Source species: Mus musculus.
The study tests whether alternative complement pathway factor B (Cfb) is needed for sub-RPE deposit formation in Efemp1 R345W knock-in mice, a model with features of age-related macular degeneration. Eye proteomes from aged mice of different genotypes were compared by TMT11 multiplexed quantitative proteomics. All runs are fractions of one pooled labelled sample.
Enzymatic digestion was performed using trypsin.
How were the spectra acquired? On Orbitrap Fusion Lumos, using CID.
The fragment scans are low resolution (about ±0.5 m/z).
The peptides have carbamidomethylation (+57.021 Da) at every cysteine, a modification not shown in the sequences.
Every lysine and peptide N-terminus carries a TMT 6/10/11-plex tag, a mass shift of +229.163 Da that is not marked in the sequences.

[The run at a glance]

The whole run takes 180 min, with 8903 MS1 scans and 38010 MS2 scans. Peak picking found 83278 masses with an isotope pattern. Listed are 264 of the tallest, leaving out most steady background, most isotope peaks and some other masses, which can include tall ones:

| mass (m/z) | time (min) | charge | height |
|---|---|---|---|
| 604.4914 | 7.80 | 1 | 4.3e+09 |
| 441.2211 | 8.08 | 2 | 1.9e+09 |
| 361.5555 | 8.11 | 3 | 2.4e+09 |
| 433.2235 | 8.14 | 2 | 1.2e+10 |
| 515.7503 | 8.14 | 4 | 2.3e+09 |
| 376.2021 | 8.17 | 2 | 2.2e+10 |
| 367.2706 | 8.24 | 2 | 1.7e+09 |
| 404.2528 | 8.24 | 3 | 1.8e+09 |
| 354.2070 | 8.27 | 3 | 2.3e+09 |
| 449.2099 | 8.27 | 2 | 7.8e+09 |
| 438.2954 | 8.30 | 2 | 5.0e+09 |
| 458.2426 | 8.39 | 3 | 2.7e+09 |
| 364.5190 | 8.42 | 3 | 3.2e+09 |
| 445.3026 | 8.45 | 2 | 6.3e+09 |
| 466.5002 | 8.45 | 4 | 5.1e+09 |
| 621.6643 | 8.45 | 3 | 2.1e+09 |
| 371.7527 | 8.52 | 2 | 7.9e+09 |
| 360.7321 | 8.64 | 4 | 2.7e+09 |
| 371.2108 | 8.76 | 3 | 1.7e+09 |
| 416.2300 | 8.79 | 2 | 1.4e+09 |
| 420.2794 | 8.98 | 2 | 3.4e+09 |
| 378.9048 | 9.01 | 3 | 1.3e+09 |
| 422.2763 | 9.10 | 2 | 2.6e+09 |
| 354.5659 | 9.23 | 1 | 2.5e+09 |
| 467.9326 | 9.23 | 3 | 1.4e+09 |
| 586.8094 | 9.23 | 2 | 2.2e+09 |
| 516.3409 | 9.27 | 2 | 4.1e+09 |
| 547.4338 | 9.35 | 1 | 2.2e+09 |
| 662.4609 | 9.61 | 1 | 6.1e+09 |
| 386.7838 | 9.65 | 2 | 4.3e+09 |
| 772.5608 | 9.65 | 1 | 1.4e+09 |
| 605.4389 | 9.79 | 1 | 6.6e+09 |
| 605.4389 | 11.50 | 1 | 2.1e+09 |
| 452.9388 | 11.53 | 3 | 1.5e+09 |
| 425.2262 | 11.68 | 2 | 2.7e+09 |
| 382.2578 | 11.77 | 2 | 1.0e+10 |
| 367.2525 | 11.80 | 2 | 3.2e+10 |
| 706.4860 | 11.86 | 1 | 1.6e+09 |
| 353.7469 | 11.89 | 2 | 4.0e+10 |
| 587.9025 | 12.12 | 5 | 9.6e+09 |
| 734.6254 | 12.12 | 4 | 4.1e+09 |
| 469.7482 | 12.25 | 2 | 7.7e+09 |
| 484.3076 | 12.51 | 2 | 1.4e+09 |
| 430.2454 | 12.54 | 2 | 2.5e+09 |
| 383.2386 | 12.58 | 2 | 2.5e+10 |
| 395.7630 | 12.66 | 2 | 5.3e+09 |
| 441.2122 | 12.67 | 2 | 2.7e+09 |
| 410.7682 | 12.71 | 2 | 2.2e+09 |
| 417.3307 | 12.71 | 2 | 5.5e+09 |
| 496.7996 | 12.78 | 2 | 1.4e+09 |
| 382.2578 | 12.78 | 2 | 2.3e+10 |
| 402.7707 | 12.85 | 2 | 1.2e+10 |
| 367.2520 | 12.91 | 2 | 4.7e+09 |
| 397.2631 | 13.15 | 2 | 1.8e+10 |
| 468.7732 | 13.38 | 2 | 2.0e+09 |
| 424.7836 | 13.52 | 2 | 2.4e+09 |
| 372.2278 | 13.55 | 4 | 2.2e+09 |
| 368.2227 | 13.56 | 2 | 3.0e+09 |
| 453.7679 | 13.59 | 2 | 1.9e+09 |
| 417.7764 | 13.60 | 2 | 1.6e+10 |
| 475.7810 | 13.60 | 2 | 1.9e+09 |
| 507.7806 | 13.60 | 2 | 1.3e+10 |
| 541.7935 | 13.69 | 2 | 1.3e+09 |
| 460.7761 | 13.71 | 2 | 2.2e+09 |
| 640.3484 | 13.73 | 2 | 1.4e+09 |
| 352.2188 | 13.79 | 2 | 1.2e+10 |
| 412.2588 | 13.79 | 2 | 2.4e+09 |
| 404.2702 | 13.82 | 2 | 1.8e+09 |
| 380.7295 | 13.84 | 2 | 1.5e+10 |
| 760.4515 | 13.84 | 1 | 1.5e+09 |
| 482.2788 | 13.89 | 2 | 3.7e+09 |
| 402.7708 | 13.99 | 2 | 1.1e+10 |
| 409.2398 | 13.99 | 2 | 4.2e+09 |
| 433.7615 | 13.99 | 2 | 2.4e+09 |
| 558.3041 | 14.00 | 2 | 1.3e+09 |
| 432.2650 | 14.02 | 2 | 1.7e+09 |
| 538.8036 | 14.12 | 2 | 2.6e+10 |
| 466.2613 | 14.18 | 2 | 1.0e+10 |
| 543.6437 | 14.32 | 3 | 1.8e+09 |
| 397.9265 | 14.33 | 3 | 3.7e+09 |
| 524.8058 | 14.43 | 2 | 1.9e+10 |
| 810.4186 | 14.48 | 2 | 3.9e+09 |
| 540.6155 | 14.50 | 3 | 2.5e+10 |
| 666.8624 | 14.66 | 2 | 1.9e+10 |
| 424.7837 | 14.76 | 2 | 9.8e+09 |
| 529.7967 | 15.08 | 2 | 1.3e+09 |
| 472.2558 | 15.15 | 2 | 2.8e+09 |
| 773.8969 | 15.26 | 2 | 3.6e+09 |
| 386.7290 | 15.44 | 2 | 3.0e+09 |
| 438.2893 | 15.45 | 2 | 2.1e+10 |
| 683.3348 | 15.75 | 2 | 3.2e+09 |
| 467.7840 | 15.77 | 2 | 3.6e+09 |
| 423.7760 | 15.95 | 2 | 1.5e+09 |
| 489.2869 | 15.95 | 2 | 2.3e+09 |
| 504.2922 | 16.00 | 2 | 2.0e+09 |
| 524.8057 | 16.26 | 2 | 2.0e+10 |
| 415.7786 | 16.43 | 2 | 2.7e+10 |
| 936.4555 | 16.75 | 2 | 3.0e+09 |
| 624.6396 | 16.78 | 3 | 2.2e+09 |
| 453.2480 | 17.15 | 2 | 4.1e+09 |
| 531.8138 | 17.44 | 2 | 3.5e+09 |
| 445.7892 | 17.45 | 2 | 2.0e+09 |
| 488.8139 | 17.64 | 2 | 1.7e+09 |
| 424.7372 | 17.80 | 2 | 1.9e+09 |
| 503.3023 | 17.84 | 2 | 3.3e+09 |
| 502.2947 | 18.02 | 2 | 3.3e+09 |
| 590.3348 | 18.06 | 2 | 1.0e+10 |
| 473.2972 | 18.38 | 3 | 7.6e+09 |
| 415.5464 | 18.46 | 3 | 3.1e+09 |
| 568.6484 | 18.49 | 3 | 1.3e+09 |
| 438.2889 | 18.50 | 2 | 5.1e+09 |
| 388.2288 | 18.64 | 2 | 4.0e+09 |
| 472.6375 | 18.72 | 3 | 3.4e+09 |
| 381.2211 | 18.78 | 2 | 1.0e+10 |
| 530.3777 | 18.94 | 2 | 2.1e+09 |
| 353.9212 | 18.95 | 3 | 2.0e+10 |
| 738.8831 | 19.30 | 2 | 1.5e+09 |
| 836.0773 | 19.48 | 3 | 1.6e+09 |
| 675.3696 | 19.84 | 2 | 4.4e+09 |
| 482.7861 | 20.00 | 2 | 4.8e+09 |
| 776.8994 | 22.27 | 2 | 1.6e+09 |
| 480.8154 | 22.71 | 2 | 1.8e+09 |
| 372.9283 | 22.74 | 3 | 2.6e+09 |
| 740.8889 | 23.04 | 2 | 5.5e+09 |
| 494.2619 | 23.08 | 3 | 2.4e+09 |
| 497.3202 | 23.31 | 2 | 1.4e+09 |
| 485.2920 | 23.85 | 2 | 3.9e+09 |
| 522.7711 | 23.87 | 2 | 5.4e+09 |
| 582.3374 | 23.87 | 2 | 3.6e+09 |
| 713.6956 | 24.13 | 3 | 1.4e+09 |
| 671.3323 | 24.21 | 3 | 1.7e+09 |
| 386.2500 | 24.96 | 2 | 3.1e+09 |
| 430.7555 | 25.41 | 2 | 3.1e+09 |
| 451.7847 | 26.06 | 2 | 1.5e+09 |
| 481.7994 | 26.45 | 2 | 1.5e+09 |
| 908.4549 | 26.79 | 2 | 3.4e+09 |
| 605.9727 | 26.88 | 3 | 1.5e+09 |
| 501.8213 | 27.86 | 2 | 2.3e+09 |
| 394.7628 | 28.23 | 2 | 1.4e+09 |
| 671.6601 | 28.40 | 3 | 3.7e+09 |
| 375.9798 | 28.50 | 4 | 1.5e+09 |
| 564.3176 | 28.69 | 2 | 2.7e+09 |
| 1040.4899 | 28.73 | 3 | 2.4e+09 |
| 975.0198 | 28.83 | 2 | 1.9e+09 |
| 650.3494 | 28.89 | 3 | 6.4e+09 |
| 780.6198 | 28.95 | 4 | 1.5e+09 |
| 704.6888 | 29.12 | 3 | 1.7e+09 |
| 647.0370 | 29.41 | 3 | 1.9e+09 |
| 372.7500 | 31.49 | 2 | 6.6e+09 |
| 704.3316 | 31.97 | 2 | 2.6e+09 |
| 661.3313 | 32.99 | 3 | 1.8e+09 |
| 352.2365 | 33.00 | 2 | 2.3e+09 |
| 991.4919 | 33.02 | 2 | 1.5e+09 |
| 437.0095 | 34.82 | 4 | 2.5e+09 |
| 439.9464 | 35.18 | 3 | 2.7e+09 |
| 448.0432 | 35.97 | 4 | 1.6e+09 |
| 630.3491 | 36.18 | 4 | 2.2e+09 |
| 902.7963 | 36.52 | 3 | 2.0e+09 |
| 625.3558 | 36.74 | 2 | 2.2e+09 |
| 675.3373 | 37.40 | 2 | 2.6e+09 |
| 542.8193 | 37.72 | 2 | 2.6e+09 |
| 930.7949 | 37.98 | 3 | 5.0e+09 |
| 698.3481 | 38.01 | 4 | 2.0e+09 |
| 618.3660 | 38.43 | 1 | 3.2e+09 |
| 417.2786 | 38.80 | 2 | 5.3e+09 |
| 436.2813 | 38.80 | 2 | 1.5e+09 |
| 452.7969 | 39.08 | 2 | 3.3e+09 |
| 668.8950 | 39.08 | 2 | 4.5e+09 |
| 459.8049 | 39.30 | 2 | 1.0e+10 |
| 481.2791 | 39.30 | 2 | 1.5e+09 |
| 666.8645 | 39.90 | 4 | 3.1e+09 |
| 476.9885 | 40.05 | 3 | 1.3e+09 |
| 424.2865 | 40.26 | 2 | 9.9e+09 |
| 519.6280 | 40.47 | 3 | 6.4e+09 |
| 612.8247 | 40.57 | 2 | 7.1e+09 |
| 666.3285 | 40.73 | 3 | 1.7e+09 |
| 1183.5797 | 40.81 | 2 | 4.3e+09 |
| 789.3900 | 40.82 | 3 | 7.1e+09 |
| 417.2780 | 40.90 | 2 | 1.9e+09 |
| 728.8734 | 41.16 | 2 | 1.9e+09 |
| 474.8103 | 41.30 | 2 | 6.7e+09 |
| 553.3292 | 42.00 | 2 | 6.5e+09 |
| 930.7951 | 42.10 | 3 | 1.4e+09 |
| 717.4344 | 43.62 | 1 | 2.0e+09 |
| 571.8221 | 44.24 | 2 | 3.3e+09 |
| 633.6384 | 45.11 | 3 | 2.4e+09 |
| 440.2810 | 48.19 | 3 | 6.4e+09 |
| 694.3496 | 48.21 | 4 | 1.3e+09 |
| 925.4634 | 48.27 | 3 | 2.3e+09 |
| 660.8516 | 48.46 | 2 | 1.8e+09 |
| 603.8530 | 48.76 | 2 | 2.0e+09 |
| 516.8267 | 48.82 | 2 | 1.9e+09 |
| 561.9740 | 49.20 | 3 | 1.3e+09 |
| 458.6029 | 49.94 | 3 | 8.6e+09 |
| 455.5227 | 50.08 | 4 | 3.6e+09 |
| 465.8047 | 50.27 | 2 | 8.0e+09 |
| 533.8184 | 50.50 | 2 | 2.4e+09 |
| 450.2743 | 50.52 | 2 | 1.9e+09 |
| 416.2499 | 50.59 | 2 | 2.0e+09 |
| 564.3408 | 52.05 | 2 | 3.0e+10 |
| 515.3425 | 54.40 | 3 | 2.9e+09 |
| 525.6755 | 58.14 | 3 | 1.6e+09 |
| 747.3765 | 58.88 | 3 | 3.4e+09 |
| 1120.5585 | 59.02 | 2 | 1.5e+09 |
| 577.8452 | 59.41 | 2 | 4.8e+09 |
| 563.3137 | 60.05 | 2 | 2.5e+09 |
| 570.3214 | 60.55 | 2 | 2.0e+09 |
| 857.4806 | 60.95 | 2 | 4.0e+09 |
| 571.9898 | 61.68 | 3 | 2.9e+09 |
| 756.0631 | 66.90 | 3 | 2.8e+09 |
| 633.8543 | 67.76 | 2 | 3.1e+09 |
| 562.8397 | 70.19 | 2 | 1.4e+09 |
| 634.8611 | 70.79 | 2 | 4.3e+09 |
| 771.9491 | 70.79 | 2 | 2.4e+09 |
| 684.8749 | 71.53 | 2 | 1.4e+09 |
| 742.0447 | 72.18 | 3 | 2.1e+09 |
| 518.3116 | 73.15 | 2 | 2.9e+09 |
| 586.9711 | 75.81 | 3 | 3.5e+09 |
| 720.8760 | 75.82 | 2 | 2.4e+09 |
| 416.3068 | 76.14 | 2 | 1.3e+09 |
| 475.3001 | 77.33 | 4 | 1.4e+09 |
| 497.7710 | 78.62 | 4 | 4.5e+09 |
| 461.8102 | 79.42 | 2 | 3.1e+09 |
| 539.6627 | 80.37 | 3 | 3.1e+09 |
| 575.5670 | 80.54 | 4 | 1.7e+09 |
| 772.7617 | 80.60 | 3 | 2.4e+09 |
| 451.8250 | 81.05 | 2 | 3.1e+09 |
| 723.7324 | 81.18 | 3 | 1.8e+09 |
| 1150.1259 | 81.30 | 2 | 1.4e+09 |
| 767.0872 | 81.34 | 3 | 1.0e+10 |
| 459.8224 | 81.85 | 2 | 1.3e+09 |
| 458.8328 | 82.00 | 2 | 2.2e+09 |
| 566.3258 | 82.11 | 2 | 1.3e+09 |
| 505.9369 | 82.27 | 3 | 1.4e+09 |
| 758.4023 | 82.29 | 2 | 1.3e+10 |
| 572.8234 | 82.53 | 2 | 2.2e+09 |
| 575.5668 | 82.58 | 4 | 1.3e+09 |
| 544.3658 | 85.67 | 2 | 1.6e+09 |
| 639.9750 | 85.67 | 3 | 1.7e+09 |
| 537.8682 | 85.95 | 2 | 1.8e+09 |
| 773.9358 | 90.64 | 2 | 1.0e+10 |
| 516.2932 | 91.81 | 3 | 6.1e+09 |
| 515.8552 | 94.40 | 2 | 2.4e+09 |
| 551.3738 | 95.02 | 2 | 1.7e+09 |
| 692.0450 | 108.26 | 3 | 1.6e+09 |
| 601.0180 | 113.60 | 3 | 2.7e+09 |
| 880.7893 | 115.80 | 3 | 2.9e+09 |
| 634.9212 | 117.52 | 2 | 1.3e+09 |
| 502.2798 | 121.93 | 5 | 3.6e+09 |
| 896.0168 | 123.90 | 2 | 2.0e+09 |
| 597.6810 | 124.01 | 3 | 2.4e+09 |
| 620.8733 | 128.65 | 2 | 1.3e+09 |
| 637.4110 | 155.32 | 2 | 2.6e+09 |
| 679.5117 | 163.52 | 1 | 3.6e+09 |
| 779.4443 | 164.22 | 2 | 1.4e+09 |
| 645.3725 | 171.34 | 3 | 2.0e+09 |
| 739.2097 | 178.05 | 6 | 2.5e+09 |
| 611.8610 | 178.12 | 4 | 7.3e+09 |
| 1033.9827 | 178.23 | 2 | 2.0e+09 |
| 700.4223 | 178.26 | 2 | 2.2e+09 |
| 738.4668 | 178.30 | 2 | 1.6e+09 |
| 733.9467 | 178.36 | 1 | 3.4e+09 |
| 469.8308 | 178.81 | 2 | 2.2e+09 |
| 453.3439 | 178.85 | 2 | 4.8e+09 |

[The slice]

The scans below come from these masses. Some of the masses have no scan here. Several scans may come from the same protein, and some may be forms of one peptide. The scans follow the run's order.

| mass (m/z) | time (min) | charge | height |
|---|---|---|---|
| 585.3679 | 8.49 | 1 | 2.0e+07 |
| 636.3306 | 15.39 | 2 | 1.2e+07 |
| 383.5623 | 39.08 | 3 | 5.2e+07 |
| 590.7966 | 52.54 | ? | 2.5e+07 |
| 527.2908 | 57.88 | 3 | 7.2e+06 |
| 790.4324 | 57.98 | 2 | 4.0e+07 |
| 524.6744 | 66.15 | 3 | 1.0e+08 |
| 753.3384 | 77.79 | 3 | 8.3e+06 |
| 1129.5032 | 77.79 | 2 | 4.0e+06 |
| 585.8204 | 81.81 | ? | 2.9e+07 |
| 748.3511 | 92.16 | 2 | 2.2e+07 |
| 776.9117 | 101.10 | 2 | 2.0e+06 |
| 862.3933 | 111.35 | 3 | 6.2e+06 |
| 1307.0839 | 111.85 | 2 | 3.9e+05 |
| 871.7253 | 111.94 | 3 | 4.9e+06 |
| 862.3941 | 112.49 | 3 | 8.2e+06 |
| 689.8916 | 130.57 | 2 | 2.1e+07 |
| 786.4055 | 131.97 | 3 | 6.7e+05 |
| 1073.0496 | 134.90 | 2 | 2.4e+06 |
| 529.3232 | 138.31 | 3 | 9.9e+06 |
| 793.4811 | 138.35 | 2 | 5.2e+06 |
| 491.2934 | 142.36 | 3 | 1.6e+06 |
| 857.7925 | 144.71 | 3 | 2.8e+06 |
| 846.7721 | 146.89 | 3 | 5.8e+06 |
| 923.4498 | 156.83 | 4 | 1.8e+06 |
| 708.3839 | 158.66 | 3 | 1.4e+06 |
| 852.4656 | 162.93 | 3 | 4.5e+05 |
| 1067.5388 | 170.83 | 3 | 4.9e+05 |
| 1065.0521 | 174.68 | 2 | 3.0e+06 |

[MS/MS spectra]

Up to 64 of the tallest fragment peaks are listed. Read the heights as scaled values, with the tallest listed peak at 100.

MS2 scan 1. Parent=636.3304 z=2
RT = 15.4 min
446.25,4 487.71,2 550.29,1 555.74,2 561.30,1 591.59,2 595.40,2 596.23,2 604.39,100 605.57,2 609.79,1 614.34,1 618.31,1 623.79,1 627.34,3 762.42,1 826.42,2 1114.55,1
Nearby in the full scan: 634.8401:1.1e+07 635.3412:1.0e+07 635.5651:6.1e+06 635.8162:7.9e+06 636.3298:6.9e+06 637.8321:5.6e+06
Call: TDM(ox)ESSK [90%]
From: Guanylate kinase (Guk1, Q64520)
Explained peaks: parent-H2O^2 627.34

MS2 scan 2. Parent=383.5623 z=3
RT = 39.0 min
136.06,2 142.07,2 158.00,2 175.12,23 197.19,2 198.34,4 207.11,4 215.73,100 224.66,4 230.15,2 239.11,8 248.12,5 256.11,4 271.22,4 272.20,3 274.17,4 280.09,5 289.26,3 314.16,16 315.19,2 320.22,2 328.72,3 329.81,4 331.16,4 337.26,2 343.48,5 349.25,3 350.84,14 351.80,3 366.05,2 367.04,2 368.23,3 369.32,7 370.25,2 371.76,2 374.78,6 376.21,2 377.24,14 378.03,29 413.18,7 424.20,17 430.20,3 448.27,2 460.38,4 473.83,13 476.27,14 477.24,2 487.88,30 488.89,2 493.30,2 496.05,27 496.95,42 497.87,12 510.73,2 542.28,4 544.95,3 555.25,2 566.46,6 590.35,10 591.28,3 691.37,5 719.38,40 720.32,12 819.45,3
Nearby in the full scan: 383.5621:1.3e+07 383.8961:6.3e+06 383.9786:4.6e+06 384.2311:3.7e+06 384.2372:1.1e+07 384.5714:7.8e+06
Call: FVNEVRR [98%]
From: V-type proton ATPase 116 kDa subunit a 1 (Atp6v0a1, Q9Z1G4) (or a close relative)
Explained peaks: y3^2 215.73 | b4 719.38 | b6^2 487.88 | y1 175.12 | y2-NH3 314.16 | b1 377.24 | b2 476.27 | b4 iso1 720.32 | b3 590.35 | y2 331.16 | y3 430.20 | b3 iso1 591.28 | a1 349.25 | y5^2 337.26 | b2 iso1 477.24 | a2 448.27

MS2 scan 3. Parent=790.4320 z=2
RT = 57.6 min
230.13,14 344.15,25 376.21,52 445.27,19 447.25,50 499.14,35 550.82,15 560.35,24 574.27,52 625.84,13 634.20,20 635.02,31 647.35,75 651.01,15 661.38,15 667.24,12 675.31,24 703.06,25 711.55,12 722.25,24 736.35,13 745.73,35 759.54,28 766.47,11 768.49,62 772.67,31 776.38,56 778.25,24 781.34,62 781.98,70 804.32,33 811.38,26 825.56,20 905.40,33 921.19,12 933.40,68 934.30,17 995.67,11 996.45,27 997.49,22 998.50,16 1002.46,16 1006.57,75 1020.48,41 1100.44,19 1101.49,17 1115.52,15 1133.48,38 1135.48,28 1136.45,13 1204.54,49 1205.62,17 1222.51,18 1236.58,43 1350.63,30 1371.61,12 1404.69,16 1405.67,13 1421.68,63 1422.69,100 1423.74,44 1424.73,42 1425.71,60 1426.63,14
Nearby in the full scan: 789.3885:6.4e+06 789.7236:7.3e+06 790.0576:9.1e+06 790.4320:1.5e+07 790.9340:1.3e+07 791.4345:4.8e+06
Call: NTETEESLAK [99%]
From: Guanylate kinase (Guk1, Q64520)
Explained peaks: y4 647.35 | y7 1006.57 | b6 933.40 | parent-H2O^2 781.34 | y5 776.38 | b3 574.27 | y1 376.21 | y2 447.25 | b9 1204.54 | y9 1236.58 | b7 1020.48 | b8 1133.48 | b5 804.32 | y6 905.40 | y8 1135.48 | b1 344.15 | b4 675.31 | y3 560.35 | b2 445.27 | b9 iso1 1205.62 | b6 iso1 934.30 | b7-H2O 1002.46 | b8-H2O 1115.52 | y8 iso1 1136.45

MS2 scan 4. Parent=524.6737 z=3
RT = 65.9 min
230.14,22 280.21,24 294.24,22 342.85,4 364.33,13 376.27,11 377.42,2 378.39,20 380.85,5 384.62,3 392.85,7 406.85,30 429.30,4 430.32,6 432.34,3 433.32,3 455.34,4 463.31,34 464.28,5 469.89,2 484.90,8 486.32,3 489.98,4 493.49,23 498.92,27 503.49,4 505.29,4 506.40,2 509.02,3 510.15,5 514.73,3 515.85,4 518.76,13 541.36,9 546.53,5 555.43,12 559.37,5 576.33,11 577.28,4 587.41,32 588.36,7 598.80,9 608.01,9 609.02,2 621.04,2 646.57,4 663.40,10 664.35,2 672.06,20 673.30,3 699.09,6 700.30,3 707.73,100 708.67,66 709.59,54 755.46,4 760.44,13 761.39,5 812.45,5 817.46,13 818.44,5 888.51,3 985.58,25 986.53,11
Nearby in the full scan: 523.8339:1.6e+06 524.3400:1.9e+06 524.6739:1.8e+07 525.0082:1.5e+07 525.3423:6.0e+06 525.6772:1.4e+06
Call: KPAGPSISK [90%]
Explained peaks: y2 463.31 | b1 587.41 | b4^2 406.85 | b6^2 498.92 | y8 985.58 | y8^2 493.49 | b1^2 294.24 | b3^2 378.39 | parent-H2O^3 518.76 | y5 760.44 | y6 817.46 | b7^2 555.43 | y8 iso1 986.53 | y3 576.33 | y1 376.27 | y4 663.40 | b8^2 598.80 | b1 iso1 588.36 | b4 812.45 | y6 iso1 818.44 | y5 iso1 761.39 | y5^2 380.85 | y2 iso1 464.28 | b3 755.46 | y3 iso1 577.28 | b5^2 455.34 | y7 888.51 | y1 iso1 377.42 | y4 iso1 664.35

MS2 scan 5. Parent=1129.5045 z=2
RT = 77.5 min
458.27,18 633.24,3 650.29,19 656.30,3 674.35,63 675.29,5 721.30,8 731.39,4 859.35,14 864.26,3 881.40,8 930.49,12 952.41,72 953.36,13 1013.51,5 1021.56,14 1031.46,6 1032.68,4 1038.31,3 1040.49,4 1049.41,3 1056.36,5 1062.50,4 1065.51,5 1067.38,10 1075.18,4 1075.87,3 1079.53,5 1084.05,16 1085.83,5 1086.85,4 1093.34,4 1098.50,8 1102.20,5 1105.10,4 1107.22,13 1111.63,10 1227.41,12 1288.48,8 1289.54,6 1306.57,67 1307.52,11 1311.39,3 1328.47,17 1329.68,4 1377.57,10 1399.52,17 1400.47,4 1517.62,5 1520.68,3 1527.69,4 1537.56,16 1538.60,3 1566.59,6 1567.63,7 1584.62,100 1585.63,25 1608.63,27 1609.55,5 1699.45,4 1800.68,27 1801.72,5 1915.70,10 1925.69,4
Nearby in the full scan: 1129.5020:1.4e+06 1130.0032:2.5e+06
Call: LDTDGQATCDACAPGYTGR [99%]
From: Basement membrane-specific heparan sulfate proteoglycan core protein (Hspg2, Q05793)
Explained peaks: y15 1584.62 | y9 952.41 | b10 1306.57 | b4 674.35 | y17 1800.68 | b13 1608.63 | y15 iso1 1585.63 | y6 650.29 | b2 458.27 | y13 1399.52 | y12 1328.47 | b12 1537.56 | b6 859.35 | y9 iso1 953.36 | y11 1227.41 | b7 930.49 | b10 iso1 1307.52 | y10 1067.38 | y18 1915.70 | b11 1377.57 | y8 881.40 | b10-H2O 1288.48 | y7 721.30 | y15-NH3 1567.63 | y15-H2O 1566.59 | b8 1031.46 | y17 iso1 1801.72 | b8-H2O 1013.51 | b13 iso1 1609.55 | b4 iso1 675.29 | b5 731.39 | y14 1527.69 | y13 iso1 1400.47 | b16 1925.69 | b12-NH3 1520.68 | b12 iso1 1538.60 | b4-H2O 656.30 | y8-NH3 864.26 | y6-NH3 633.24 | y10-H2O 1049.41 | y12-NH3 1311.39

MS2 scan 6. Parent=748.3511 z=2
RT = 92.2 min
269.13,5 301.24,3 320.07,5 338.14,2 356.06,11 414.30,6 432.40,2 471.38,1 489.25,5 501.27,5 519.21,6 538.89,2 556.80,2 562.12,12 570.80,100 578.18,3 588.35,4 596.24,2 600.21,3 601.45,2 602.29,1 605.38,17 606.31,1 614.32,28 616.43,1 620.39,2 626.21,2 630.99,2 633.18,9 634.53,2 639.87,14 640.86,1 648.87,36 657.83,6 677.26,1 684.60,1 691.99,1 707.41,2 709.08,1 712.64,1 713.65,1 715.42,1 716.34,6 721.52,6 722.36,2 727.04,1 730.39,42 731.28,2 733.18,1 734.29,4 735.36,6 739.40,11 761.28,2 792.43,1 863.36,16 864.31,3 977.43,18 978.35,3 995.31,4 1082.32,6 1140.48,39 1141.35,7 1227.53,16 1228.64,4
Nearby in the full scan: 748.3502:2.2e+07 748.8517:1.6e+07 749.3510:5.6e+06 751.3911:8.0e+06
Call: ALSSM(ox)GANYSSY [99%]
From: Troponin T, fast skeletal muscle (Tnnt3, Q9QZ47)
Explained peaks: b9 1140.48 | b8 977.43 | b10 1227.53 | b7 863.36 | y3 356.06 | parent-H2O^2 739.40 | y5 633.18 | b9 iso1 1141.35 | b5 735.36 | b2 414.30 | y10 1082.32 | y4 519.21 | b3 501.27 | y2 269.13 | y9 995.31 | b4 588.35 | b10 iso1 1228.64 | b1 301.24 | b7 iso1 864.31 | y7 761.28

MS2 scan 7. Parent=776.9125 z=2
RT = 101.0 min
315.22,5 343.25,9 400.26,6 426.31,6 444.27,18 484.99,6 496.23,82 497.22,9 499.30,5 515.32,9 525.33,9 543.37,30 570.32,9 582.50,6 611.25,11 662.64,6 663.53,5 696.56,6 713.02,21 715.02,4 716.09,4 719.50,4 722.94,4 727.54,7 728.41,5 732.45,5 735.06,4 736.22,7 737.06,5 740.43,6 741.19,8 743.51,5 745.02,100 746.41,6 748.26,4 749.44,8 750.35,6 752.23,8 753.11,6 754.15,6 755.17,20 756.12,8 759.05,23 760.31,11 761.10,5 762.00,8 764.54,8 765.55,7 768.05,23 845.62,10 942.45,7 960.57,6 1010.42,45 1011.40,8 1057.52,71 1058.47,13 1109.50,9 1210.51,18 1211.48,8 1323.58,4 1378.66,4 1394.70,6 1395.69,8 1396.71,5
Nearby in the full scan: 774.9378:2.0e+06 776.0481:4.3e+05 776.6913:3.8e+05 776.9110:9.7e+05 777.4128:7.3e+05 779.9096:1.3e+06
Call: LTVPSSQN(deam)SSFR [99%]
From: Basement membrane-specific heparan sulfate proteoglycan core protein (Hspg2, Q05793)
Explained peaks: y4 496.23 | b8 1057.52 | y9 1010.42 | b3 543.37 | parent-H2O^2 768.05 | y11 1210.51 | b2 444.27 | b8 iso1 1058.47 | y5 611.25 | y10 1109.50 | b1 343.25 | a3 515.32 | y4 iso1 497.22 | b3-H2O 525.33 | y9 iso1 1011.40 | y11 iso1 1211.48 | b7 942.45 | b5 727.54 | b2-H2O 426.31 | a1 315.22 | b11 1378.66

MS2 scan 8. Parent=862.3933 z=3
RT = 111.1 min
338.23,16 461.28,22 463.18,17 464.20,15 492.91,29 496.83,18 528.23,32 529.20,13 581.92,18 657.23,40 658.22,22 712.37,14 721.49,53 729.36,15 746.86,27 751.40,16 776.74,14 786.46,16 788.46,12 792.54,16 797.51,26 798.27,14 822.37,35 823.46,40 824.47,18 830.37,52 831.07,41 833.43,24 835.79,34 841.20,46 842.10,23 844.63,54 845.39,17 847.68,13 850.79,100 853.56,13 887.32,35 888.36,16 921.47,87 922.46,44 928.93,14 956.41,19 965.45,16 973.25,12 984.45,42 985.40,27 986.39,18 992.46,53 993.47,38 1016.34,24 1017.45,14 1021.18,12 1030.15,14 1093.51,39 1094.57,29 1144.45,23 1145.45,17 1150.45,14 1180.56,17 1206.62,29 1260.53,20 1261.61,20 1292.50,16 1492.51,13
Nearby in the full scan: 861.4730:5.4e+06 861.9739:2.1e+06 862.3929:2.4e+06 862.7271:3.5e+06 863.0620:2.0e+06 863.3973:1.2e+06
Call: TQYEAVATSNM(ox)QETEEW(kyn)YR [90%]
From: Glial fibrillary acidic protein (Gfap, P03995)
Explained peaks: b6 921.47 | b7 992.46 | b11^2 721.49 | b6 iso1 922.46 | y4 657.23 | b8 1093.51 | b7 iso1 993.47 | y6 887.32 | b5 822.37 | y3 528.23 | b8 iso1 1094.57 | y11^2 746.86 | y12^2 797.51 | y7 1016.34 | y8 1144.45 | y4 iso1 658.22 | b7^2 496.83 | b9-H2O^2 581.92 | y8 iso1 1145.45 | b9 1180.56 | y6 iso1 888.36 | b4 751.40 | y2 338.23 | b11-H2O^2 712.37 | y7 iso1 1017.45 | y11 1492.51 | y3 iso1 529.20 | y12-H2O^2 788.46

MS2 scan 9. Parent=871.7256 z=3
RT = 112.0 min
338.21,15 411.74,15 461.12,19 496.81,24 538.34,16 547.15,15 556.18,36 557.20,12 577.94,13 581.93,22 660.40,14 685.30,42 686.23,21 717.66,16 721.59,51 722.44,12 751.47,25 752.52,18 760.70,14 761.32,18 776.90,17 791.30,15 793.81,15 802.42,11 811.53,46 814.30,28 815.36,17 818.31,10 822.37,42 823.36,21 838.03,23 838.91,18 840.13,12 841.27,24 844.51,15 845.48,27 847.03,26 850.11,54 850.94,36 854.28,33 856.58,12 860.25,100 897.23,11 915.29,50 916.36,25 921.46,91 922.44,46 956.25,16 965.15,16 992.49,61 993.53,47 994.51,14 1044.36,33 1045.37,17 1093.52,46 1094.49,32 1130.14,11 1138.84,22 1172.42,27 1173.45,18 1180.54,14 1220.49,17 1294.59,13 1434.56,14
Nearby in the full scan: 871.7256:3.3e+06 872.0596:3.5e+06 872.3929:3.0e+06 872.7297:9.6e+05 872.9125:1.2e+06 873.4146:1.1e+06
Compared with scan 8, this peptide measures about 28.00 Da heavier. Shared peaks include scan 8's b4, b5, b6, b7, b8, b9, b11^2 and y2. Moved by the same mass: scan 8's y3 to 556.18, y4 to 685.30, y6 to 915.29, y7 to 1044.36, y8 to 1172.42.
Call: TQYEAVATSNM(ox)QETEEW(diox)YR [90%]
From: Glial fibrillary acidic protein (Gfap, P03995)
Explained peaks: b6 921.46 | b7 992.49 | b13^2 850.11 | b11^2 721.59 | y6 915.29 | b7 iso1 993.53 | y12^2 811.53 | b6 iso1 922.44 | b8 1093.52 | y4 685.30 | b5 822.37 | y3 556.18 | y7 1044.36 | b8 iso1 1094.49 | y5 814.30 | y8 1172.42 | y13^2 847.03 | b4 751.47 | y6 iso1 916.36 | b9-H2O^2 581.93 | y4 iso1 686.23 | b5 iso1 823.36 | y8 iso1 1173.45 | b18^2 1220.49 | y7 iso1 1045.37 | y5 iso1 815.36 | b15^2 965.15 | y10^2 717.66 | y2 338.21 | b9 1180.54 | y11^2 760.70 | y9^2 660.40 | b10 1294.59 | y3 iso1 557.20 | y12-H2O^2 802.42

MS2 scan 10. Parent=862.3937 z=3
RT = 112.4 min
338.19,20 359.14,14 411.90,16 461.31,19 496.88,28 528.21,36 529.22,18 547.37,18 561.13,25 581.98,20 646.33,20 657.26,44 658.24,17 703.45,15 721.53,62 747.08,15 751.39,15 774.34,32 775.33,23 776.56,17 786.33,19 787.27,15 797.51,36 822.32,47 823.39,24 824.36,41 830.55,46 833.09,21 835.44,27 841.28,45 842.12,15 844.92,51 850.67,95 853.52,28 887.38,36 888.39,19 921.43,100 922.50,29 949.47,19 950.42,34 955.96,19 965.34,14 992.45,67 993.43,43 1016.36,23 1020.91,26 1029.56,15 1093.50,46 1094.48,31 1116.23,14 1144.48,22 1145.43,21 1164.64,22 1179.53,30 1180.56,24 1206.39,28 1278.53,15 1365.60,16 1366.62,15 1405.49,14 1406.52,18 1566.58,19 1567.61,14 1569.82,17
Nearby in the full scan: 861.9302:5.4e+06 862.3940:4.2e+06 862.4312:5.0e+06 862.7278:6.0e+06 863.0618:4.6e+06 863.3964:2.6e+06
The same precursor as scan 8. The peaks in common include scan 8's y2, y3, y4, y6, y7, y8, y11^2 and y12^2.
Call: TQYEAVATSNM(ox)QETEEW(kyn)YR [90%]
From: Glial fibrillary acidic protein (Gfap, P03995)
Explained peaks: b6 921.43 | b7 992.45 | b11^2 721.53 | b5 822.32 | b8 1093.50 | y4 657.26 | b7 iso1 993.43 | y3 528.21 | y6 887.38 | y12^2 797.51 | b8 iso1 1094.48 | b6 iso1 922.50 | b18^2 1206.39 | b7^2 496.88 | b5 iso1 823.39 | y7 1016.36 | y8 1144.48 | y13^2 833.09 | b9-H2O^2 581.98 | y2 338.19 | y9^2 646.33 | b15-H2O^2 955.96 | y6 iso1 888.39 | y5 786.33 | b6^2 461.31 | b8^2 547.37 | b12 1569.82 | y4 iso1 658.24 | b16^2 1029.56 | b4 751.39 | y10^2 703.45 | y11^2 747.08 | b15^2 965.34 | y10 1405.49

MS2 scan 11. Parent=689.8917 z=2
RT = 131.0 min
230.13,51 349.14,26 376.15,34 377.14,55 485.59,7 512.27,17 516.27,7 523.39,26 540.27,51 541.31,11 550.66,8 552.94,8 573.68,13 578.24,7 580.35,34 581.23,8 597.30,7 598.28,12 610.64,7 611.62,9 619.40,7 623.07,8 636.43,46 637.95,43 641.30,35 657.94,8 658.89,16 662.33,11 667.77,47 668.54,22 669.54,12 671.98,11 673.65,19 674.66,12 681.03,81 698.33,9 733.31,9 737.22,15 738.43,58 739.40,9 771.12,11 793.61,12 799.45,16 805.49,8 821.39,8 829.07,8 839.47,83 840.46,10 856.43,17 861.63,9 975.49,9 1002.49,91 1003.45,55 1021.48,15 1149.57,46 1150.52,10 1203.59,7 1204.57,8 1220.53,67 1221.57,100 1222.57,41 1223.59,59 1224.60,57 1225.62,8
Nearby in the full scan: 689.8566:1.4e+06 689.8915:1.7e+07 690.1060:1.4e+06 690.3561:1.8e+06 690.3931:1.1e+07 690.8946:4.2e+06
Call: FYTGTGFK [99%]
From: V-type proton ATPase 116 kDa subunit a 1 (Atp6v0a1, Q9Z1G4)
Explained peaks: y7 1002.49 | y6 839.47 | parent-H2O^2 681.03 | y5 738.43 | b1 377.14 | b2 540.27 | b3 641.30 | y1 376.15 | y3 580.35 | y2 523.39 | a1 349.14 | a2 512.27 | b6 856.43 | b5 799.45 | b2 iso1 541.31 | y6 iso1 840.46 | a7 975.49 | b4 698.33 | y5 iso1 739.40 | y3 iso1 581.23 | y6-H2O 821.39

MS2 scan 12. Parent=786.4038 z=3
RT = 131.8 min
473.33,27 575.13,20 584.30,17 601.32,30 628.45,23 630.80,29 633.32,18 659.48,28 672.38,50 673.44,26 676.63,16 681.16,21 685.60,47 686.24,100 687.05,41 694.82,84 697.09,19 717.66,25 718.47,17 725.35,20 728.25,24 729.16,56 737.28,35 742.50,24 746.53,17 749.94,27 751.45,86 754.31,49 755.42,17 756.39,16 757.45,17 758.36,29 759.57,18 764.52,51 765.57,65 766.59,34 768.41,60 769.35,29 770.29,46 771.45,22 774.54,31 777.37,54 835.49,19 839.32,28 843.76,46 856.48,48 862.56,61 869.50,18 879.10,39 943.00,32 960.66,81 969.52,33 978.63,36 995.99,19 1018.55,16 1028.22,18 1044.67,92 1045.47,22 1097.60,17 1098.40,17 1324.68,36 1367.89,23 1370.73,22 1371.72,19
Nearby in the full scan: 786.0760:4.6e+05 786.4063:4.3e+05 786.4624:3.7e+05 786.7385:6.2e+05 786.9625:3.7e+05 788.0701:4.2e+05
Call: unknown

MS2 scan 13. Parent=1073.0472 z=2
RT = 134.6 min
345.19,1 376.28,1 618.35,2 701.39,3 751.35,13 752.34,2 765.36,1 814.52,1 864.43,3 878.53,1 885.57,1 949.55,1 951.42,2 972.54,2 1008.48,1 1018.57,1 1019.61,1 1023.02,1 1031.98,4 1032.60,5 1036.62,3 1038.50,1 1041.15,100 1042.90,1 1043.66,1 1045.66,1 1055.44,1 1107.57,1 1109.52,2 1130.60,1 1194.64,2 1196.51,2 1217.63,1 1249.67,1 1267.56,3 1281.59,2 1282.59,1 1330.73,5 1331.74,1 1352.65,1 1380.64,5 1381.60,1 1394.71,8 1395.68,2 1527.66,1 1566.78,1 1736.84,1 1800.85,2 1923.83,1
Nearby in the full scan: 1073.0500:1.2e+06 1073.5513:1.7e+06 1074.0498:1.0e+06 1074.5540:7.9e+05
Call: DSFGDLSSASAIM(ox)GNAK [99%]
From: Hemoglobin subunit beta-1 (Hbb-b1, P02088) (or a close relative)
Explained peaks: b5 751.35 | y12 1394.71 | b12 1380.64 | b11 1267.56 | y8 1036.62 | b6 864.43 | y12 iso1 1395.68 | b9 1109.52 | y11 1281.59 | b5 iso1 752.34 | b10 1196.51 | b1 345.19 | y5 765.36 | b12 iso1 1381.60 | b13 1527.66 | b8 1038.50 | y1 376.28 | y11 iso1 1282.59

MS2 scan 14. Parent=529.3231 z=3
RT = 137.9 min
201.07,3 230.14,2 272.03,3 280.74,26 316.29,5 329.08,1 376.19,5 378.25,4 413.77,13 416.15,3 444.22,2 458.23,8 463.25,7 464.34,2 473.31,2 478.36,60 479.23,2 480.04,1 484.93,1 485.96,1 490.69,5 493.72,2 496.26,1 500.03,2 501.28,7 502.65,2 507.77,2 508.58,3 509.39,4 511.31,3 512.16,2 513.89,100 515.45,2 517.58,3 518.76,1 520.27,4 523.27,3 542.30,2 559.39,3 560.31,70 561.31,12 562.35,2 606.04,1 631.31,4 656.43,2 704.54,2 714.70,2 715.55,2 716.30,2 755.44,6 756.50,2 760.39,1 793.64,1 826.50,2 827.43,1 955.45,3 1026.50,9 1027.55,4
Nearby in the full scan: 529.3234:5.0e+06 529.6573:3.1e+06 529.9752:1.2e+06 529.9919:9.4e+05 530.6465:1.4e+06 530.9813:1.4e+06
Call: AELLVAEAPSK [99%]
From: Basement membrane-specific heparan sulfate proteoglycan core protein (Hspg2, Q05793)
Explained peaks: b8^2 513.89 | y3 560.31 | b7^2 478.36 | y3^2 280.74 | b6^2 413.77 | y3 iso1 561.31 | b8 1026.50 | y2 463.25 | b5 755.44 | y1 376.19 | y4^2 316.29 | b5^2 378.25 | b8 iso1 1027.55 | y4 631.31 | parent-H2O^3 523.27 | y6^2 416.15 | b7 955.45 | b6 826.50 | b4 656.43 | b5 iso1 756.50 | y2 iso1 464.34 | b6 iso1 827.43 | y5 760.39

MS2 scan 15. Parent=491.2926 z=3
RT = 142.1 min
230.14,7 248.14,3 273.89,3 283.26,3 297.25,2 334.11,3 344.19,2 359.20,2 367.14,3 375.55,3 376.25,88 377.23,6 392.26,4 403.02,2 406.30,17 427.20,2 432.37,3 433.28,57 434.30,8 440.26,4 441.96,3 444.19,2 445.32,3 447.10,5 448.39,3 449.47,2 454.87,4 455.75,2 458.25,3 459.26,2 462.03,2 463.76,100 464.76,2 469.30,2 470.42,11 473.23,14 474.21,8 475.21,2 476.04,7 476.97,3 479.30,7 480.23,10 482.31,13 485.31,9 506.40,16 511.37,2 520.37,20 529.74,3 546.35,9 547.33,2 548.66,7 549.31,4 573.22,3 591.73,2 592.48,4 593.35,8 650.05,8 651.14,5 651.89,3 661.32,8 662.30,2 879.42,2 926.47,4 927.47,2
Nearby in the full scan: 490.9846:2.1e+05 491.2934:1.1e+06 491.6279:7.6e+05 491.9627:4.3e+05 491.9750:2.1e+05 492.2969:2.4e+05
Call: HLLW(diox)DLGK [90%]
From: Succinate dehydrogenase cytochrome b560 subunit, mitochondrial (Sdhc, Q9CZB0)
Explained peaks: b5^2 463.76 | y1 376.25 | y2 433.28 | b6^2 520.37 | b4^2 406.30 | b2 480.23 | y3 546.35 | parent-H2O^3 485.31 | y2 iso1 434.30 | y4 661.32 | b3 593.35 | y1 iso1 377.23 | b5 926.47 | y5^2 440.26 | b1 367.14 | y5 879.42 | y3 iso1 547.33 | y1-NH3 359.20 | y4 iso1 662.30 | b5 iso1 927.47

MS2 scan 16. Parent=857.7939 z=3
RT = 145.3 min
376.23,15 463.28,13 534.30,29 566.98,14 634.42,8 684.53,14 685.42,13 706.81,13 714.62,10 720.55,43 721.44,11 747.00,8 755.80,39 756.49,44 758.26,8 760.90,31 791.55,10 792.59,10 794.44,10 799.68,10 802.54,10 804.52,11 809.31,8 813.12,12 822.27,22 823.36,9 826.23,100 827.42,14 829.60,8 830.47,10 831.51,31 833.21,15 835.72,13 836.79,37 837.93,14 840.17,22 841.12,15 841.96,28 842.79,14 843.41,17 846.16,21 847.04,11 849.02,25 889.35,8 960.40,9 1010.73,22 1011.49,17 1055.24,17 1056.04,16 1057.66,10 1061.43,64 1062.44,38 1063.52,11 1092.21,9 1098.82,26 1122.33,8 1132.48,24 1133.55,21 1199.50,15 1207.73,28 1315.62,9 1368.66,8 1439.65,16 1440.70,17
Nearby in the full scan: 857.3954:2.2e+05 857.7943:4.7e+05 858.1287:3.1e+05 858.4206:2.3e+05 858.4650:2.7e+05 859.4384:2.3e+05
Call: TGAM(ox)STGPLPPLAPEGESVASK [35%]
From: Latent-transforming growth factor beta-binding protein 3 (Ltbp3, Q61810), if the peptide is right
Explained peaks: b9 1061.43 | b13^2 720.55 | y13^2 755.80 | b9 iso1 1062.44 | y3 534.30 | y9 1132.48 | y9 iso1 1133.55 | b20^2 1055.24 | b13 iso1 1440.70 | b13 1439.65 | y1 376.23 | b7-H2O or b15^2 833.21 | y2 463.28 | y13-H2O^2 747.00 | y16^2 or y7-NH3 889.35 | b12 1368.66

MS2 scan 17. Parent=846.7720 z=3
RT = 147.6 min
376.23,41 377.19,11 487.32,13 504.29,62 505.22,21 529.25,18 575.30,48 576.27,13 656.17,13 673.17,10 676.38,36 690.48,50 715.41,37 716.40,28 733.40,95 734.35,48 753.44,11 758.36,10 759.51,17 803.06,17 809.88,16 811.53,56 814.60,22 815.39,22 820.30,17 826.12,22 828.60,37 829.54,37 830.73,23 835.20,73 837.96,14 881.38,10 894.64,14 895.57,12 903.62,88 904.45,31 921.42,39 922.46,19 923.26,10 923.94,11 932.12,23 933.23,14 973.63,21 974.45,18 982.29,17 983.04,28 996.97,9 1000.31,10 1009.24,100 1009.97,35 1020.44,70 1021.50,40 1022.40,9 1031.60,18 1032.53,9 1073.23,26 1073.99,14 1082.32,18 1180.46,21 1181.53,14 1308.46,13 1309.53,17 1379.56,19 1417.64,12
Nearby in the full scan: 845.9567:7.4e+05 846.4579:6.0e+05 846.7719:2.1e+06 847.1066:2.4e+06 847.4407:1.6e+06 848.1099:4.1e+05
Call: PSDAGTYVCQAQNALGTAQK [98%]
From: Basement membrane-specific heparan sulfate proteoglycan core protein (Hspg2, Q05793)
Explained peaks: b18-H2O^2 1009.24 | y5 733.40 | b15^2 903.62 | b8 1020.44 | y2 504.29 | b13^2 811.53 | b11^2 690.48 | y5 iso1 734.35 | y3 575.30 | y1 376.23 | b8 iso1 1021.50 | b7 921.42 | y5-H2O 715.41 | y4 676.38 | b19-H2O^2 1073.23 | b16^2 932.12 | y2 iso1 505.22 | b9 1180.46 | b17-H2O^2 973.63 | b11 1379.56 | b7 iso1 922.46 | b19^2 1082.32 | y8 1031.60 | b3 529.25 | b17^2 982.29 | y13^2 809.88 | b14-H2O^2 837.96 | b15-H2O^2 894.64 | b9 iso1 1181.53 | y2-NH3 487.32 | y3 iso1 576.27 | b10 1308.46 | y1 iso1 377.19 | b6 758.36 | y8 iso1 1032.53

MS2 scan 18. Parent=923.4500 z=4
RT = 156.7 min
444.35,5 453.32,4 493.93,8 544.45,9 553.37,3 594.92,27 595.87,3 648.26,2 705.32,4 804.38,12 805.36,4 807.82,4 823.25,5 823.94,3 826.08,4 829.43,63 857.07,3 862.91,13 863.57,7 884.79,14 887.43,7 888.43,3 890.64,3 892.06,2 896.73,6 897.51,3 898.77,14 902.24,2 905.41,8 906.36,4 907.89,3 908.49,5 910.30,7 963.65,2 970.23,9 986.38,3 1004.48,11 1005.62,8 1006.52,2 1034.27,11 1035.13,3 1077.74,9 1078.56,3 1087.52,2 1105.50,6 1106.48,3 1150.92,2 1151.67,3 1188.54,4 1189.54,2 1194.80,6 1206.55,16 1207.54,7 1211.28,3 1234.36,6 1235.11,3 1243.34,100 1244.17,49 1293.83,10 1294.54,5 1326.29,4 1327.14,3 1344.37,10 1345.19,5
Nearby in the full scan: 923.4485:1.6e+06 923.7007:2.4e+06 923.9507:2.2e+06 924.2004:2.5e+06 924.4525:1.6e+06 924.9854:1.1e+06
Call: CEEGVTVTTPSM(ox)SGAGSYLALPALTNM(ox)HHELR [90%]
From: a variant or close relative of Basement membrane-specific heparan sulfate proteoglycan core protein (Hspg2, Q05793)
Explained peaks: y23^2 1243.34 | y23^3 829.43 | b9 1206.55 | y24^3 862.91 | b5 804.38 | b7 1004.48 | y19^2 1034.27 | y25^2 1344.37 | y24^2 1293.83 | y17^2 970.23 | y20^2 1077.74 | b9 iso1 1207.54 | b6-H2O 887.43 | b8 1105.50 | y22^2 1194.80 | b9-H2O 1188.54 | b5 iso1 805.36 | b4 705.32 | b6-H2O iso1 888.43 | b8 iso1 1106.48 | b9-H2O iso1 1189.54 | b3 648.26

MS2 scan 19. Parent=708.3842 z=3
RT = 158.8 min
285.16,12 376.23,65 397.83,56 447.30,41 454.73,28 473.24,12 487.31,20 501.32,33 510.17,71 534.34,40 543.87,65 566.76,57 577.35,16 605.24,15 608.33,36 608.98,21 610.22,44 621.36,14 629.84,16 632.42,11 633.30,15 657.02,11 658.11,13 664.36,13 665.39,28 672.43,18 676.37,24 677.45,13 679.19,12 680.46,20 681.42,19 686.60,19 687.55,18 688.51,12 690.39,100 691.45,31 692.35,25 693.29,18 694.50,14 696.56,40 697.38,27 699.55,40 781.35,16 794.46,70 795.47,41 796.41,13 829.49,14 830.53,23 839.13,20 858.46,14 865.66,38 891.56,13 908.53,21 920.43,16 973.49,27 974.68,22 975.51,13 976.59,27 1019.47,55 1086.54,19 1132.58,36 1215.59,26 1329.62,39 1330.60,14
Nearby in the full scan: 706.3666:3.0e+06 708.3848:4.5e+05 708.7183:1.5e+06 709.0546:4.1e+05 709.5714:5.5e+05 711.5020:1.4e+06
Call: ALSPPYDIENPYSAK [99%]
From: Netrin-4 (Ntn4, Q9JI33)
Explained peaks: y5 794.46 | y1 376.23 | b8^2 543.87 | y5^2 397.83 | y2 447.30 | y3 534.34 | b10 1329.62 | b14-H2O^2 865.66 | b9^2 608.33 | b3 501.32 | b10^2 665.39 | y6^2 454.73 | y4 697.38 | b7 973.49 | b9 1215.59 | y6 908.53 | b13^2 839.13 | b7^2 487.31 | b8 1086.54 | y9^2 633.30 | b10 iso1 1330.60 | b6 858.46 | a3 473.24

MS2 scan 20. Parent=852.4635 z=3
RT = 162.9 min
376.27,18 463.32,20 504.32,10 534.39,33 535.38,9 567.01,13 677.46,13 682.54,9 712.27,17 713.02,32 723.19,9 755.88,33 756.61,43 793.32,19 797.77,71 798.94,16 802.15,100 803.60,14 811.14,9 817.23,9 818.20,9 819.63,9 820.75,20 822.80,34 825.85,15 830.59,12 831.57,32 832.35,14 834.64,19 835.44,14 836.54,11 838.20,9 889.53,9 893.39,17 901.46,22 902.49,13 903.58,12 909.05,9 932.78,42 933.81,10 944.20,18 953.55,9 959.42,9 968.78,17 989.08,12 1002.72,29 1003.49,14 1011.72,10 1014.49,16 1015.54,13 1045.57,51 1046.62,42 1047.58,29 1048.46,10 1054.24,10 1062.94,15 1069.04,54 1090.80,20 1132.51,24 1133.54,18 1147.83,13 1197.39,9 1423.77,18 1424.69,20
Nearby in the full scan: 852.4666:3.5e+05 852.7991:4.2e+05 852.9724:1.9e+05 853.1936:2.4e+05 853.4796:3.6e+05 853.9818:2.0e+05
Call: TGAMSTGPLPPLAPEGESVASK [90%]
From: Latent-transforming growth factor beta-binding protein 3 (Ltbp3, Q61810)
Explained peaks: b9 1045.57 | b9 iso1 1046.62 | y3 534.39 | y13^2 755.88 | b19-H2O^2 1002.72 | y9 1132.51 | y2 463.32 | b21^2 1090.80 | b13 1423.77 | y1 376.27 | y9 iso1 1133.54 | y14-H2O^2 803.60 | y9^2 567.01 | b19^2 1011.72 | y3 iso1 535.38 | y16^2 or y7-NH3 889.53

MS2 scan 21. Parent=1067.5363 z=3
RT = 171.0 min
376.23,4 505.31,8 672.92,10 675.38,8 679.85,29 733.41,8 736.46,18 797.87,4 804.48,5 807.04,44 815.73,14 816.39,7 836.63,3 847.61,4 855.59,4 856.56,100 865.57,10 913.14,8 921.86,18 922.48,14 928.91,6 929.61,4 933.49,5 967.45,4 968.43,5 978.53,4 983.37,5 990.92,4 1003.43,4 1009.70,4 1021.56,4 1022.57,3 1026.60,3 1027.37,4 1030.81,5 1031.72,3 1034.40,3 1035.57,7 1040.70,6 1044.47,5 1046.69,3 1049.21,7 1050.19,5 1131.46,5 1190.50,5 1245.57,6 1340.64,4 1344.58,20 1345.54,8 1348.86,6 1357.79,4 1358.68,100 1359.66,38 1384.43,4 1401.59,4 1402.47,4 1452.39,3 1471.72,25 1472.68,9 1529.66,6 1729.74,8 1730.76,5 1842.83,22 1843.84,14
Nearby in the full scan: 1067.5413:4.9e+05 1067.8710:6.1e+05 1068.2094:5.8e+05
Call: VAWEDGDENVGQTVIPAQEEEGIEK [99%]
From: DDRGK domain-containing protein 1 (Ddrgk1, Q80WW9)
Explained peaks: b14-H2O^2 856.56 | y10 1358.68 | b13-H2O^2 807.04 | y10 iso1 1359.66 | y10^2 679.85 | y11 1471.72 | b15 1842.83 | b10 1344.58 | y11^2 736.46 | b15^2 921.86 | b15 iso1 1843.84 | b13^2 815.73 | b10^2 672.92 | b14^2 865.57 | y11 iso1 1472.68 | b10 iso1 1345.54 | y4 675.38 | y2 505.31 | b14 1729.74 | y17^2 1035.57 | y15^2 928.91 | b12 1529.66 | b9 1245.57 | b14 iso1 1730.76 | b8 1131.46 | y6 933.49 | y7-H2O 1044.47 | y5 804.48 | y1 376.23 | b11 1401.59 | y16^2 978.53 | y10-H2O 1340.64 | b11 iso1 1402.47 | y13^2 836.63 | y17-H2O^2 1026.60

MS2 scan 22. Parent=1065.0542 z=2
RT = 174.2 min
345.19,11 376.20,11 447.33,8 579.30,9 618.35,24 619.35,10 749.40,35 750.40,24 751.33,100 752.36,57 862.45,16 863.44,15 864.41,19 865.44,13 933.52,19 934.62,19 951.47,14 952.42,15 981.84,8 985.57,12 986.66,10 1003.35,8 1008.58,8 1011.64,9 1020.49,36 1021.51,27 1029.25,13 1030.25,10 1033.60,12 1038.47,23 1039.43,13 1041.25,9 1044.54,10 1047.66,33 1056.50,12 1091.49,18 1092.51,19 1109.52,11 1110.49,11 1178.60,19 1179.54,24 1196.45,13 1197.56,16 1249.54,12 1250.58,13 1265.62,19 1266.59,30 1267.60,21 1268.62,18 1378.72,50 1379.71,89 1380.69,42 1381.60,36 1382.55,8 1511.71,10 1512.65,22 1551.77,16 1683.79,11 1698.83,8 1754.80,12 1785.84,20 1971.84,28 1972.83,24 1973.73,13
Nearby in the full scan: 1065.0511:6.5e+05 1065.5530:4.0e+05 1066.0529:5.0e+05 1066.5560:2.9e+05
Against scan 13, this peptide measures about 15.99 Da lighter. Shared peaks include that scan's b1, b5, b6, b8, b9, b10, b11 and y1. Shifted by that mass: that scan's b13 to 1511.71, y5 to 749.40, y8 to 1020.49, y11 to 1265.62, y12 to 1378.72.
Call: DSFGDLSSASAIMGNAK [99%]
From: Hemoglobin subunit beta-1 (Hbb-b1, P02088) (or a close relative)
Explained peaks: b5 751.33 | b5 iso1 752.36 | y12 1378.72 | y8 1020.49 | y5 749.40 | y8 iso1 1021.51 | y4 618.35 | b8 1038.47 | b11 1267.60 | y7 933.52 | y11 1265.62 | b6 864.41 | y10 1178.60 | b9-H2O or y9 1091.49 | b11 iso1 1268.62 | y6 862.45 | b7 951.47 | b8 iso1 1039.43 | b10 1196.45 | b6 iso1 865.44 | b11-H2O 1249.54 | y1 376.20 | b9 1109.52 | b1 345.19 | y4 iso1 619.35 | b13 1511.71 | b3 579.30 | y2 447.33

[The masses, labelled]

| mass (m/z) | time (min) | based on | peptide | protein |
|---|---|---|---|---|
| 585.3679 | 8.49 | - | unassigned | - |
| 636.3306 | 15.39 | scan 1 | TDM(ox)ESSK | Guk1 |
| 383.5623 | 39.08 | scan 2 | FVNEVRR | Atp6v0a1 (or a close relative) |
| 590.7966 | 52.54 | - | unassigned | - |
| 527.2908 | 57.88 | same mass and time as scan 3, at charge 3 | NTETEESLAK | Guk1 |
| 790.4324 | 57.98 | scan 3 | NTETEESLAK | Guk1 |
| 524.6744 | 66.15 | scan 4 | KPAGPSISK | - |
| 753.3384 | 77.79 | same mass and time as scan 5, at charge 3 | LDTDGQATCDACAPGYTGR | Hspg2 |
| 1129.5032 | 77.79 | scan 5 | LDTDGQATCDACAPGYTGR | Hspg2 |
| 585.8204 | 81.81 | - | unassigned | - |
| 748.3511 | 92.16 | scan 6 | ALSSM(ox)GANYSSY | Tnnt3 |
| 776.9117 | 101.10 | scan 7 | LTVPSSQN(deam)SSFR | Hspg2 |
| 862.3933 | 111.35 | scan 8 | TQYEAVATSNM(ox)QETEEW(kyn)YR | Gfap |
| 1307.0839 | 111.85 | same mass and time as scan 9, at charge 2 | TQYEAVATSNM(ox)QETEEW(diox)YR | Gfap |
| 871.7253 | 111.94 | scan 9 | TQYEAVATSNM(ox)QETEEW(diox)YR | Gfap |
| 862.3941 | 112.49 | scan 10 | TQYEAVATSNM(ox)QETEEW(kyn)YR | Gfap |
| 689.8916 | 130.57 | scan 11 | FYTGTGFK | Atp6v0a1 |
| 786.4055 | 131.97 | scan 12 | unassigned | - |
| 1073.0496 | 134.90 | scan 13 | DSFGDLSSASAIM(ox)GNAK | Hbb-b1 (or a close relative) |
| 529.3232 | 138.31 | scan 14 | AELLVAEAPSK | Hspg2 |
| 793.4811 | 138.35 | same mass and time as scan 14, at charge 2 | AELLVAEAPSK | Hspg2 |
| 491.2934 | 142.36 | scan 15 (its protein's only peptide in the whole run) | HLLW(diox)DLGK | Sdhc (rests on one peptide) |
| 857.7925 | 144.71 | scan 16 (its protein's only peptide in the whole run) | TGAM(ox)STGPLPPLAPEGESVASK (only a guess) | Ltbp3, if the peptide is right (rests on one peptide) |
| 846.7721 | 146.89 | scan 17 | PSDAGTYVCQAQNALGTAQK | Hspg2 |
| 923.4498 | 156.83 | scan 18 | CEEGVTVTTPSM(ox)SGAGSYLALPALTNM(ox)HHELR | a variant or close relative of Hspg2 |
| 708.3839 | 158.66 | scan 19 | ALSPPYDIENPYSAK | Ntn4 |
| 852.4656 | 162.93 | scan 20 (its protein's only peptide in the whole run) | TGAMSTGPLPPLAPEGESVASK | Ltbp3 (rests on one peptide) |
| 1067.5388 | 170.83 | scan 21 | VAWEDGDENVGQTVIPAQEEEGIEK | Ddrgk1 |
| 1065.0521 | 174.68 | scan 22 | DSFGDLSSASAIMGNAK | Hbb-b1 (or a close relative) |

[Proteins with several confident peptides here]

- Scans 1 and 3: 2 peptides of Guanylate kinase (Guk1, Q64520). These scans cover residues 138-147 and 154-160 of its 198 residues.
- Scans 2 and 11: 2 peptides of V-type proton ATPase 116 kDa subunit a 1 (Atp6v0a1, Q9Z1G4). These scans cover residues 51-57 and 816-823 of its 839 residues. 1 of the peptides could also come from a close relative.
- Scans 5, 7, 14, 17 and 18: 5 peptides of Basement membrane-specific heparan sulfate proteoglycan core protein (Hspg2, Q05793) or of its close relatives.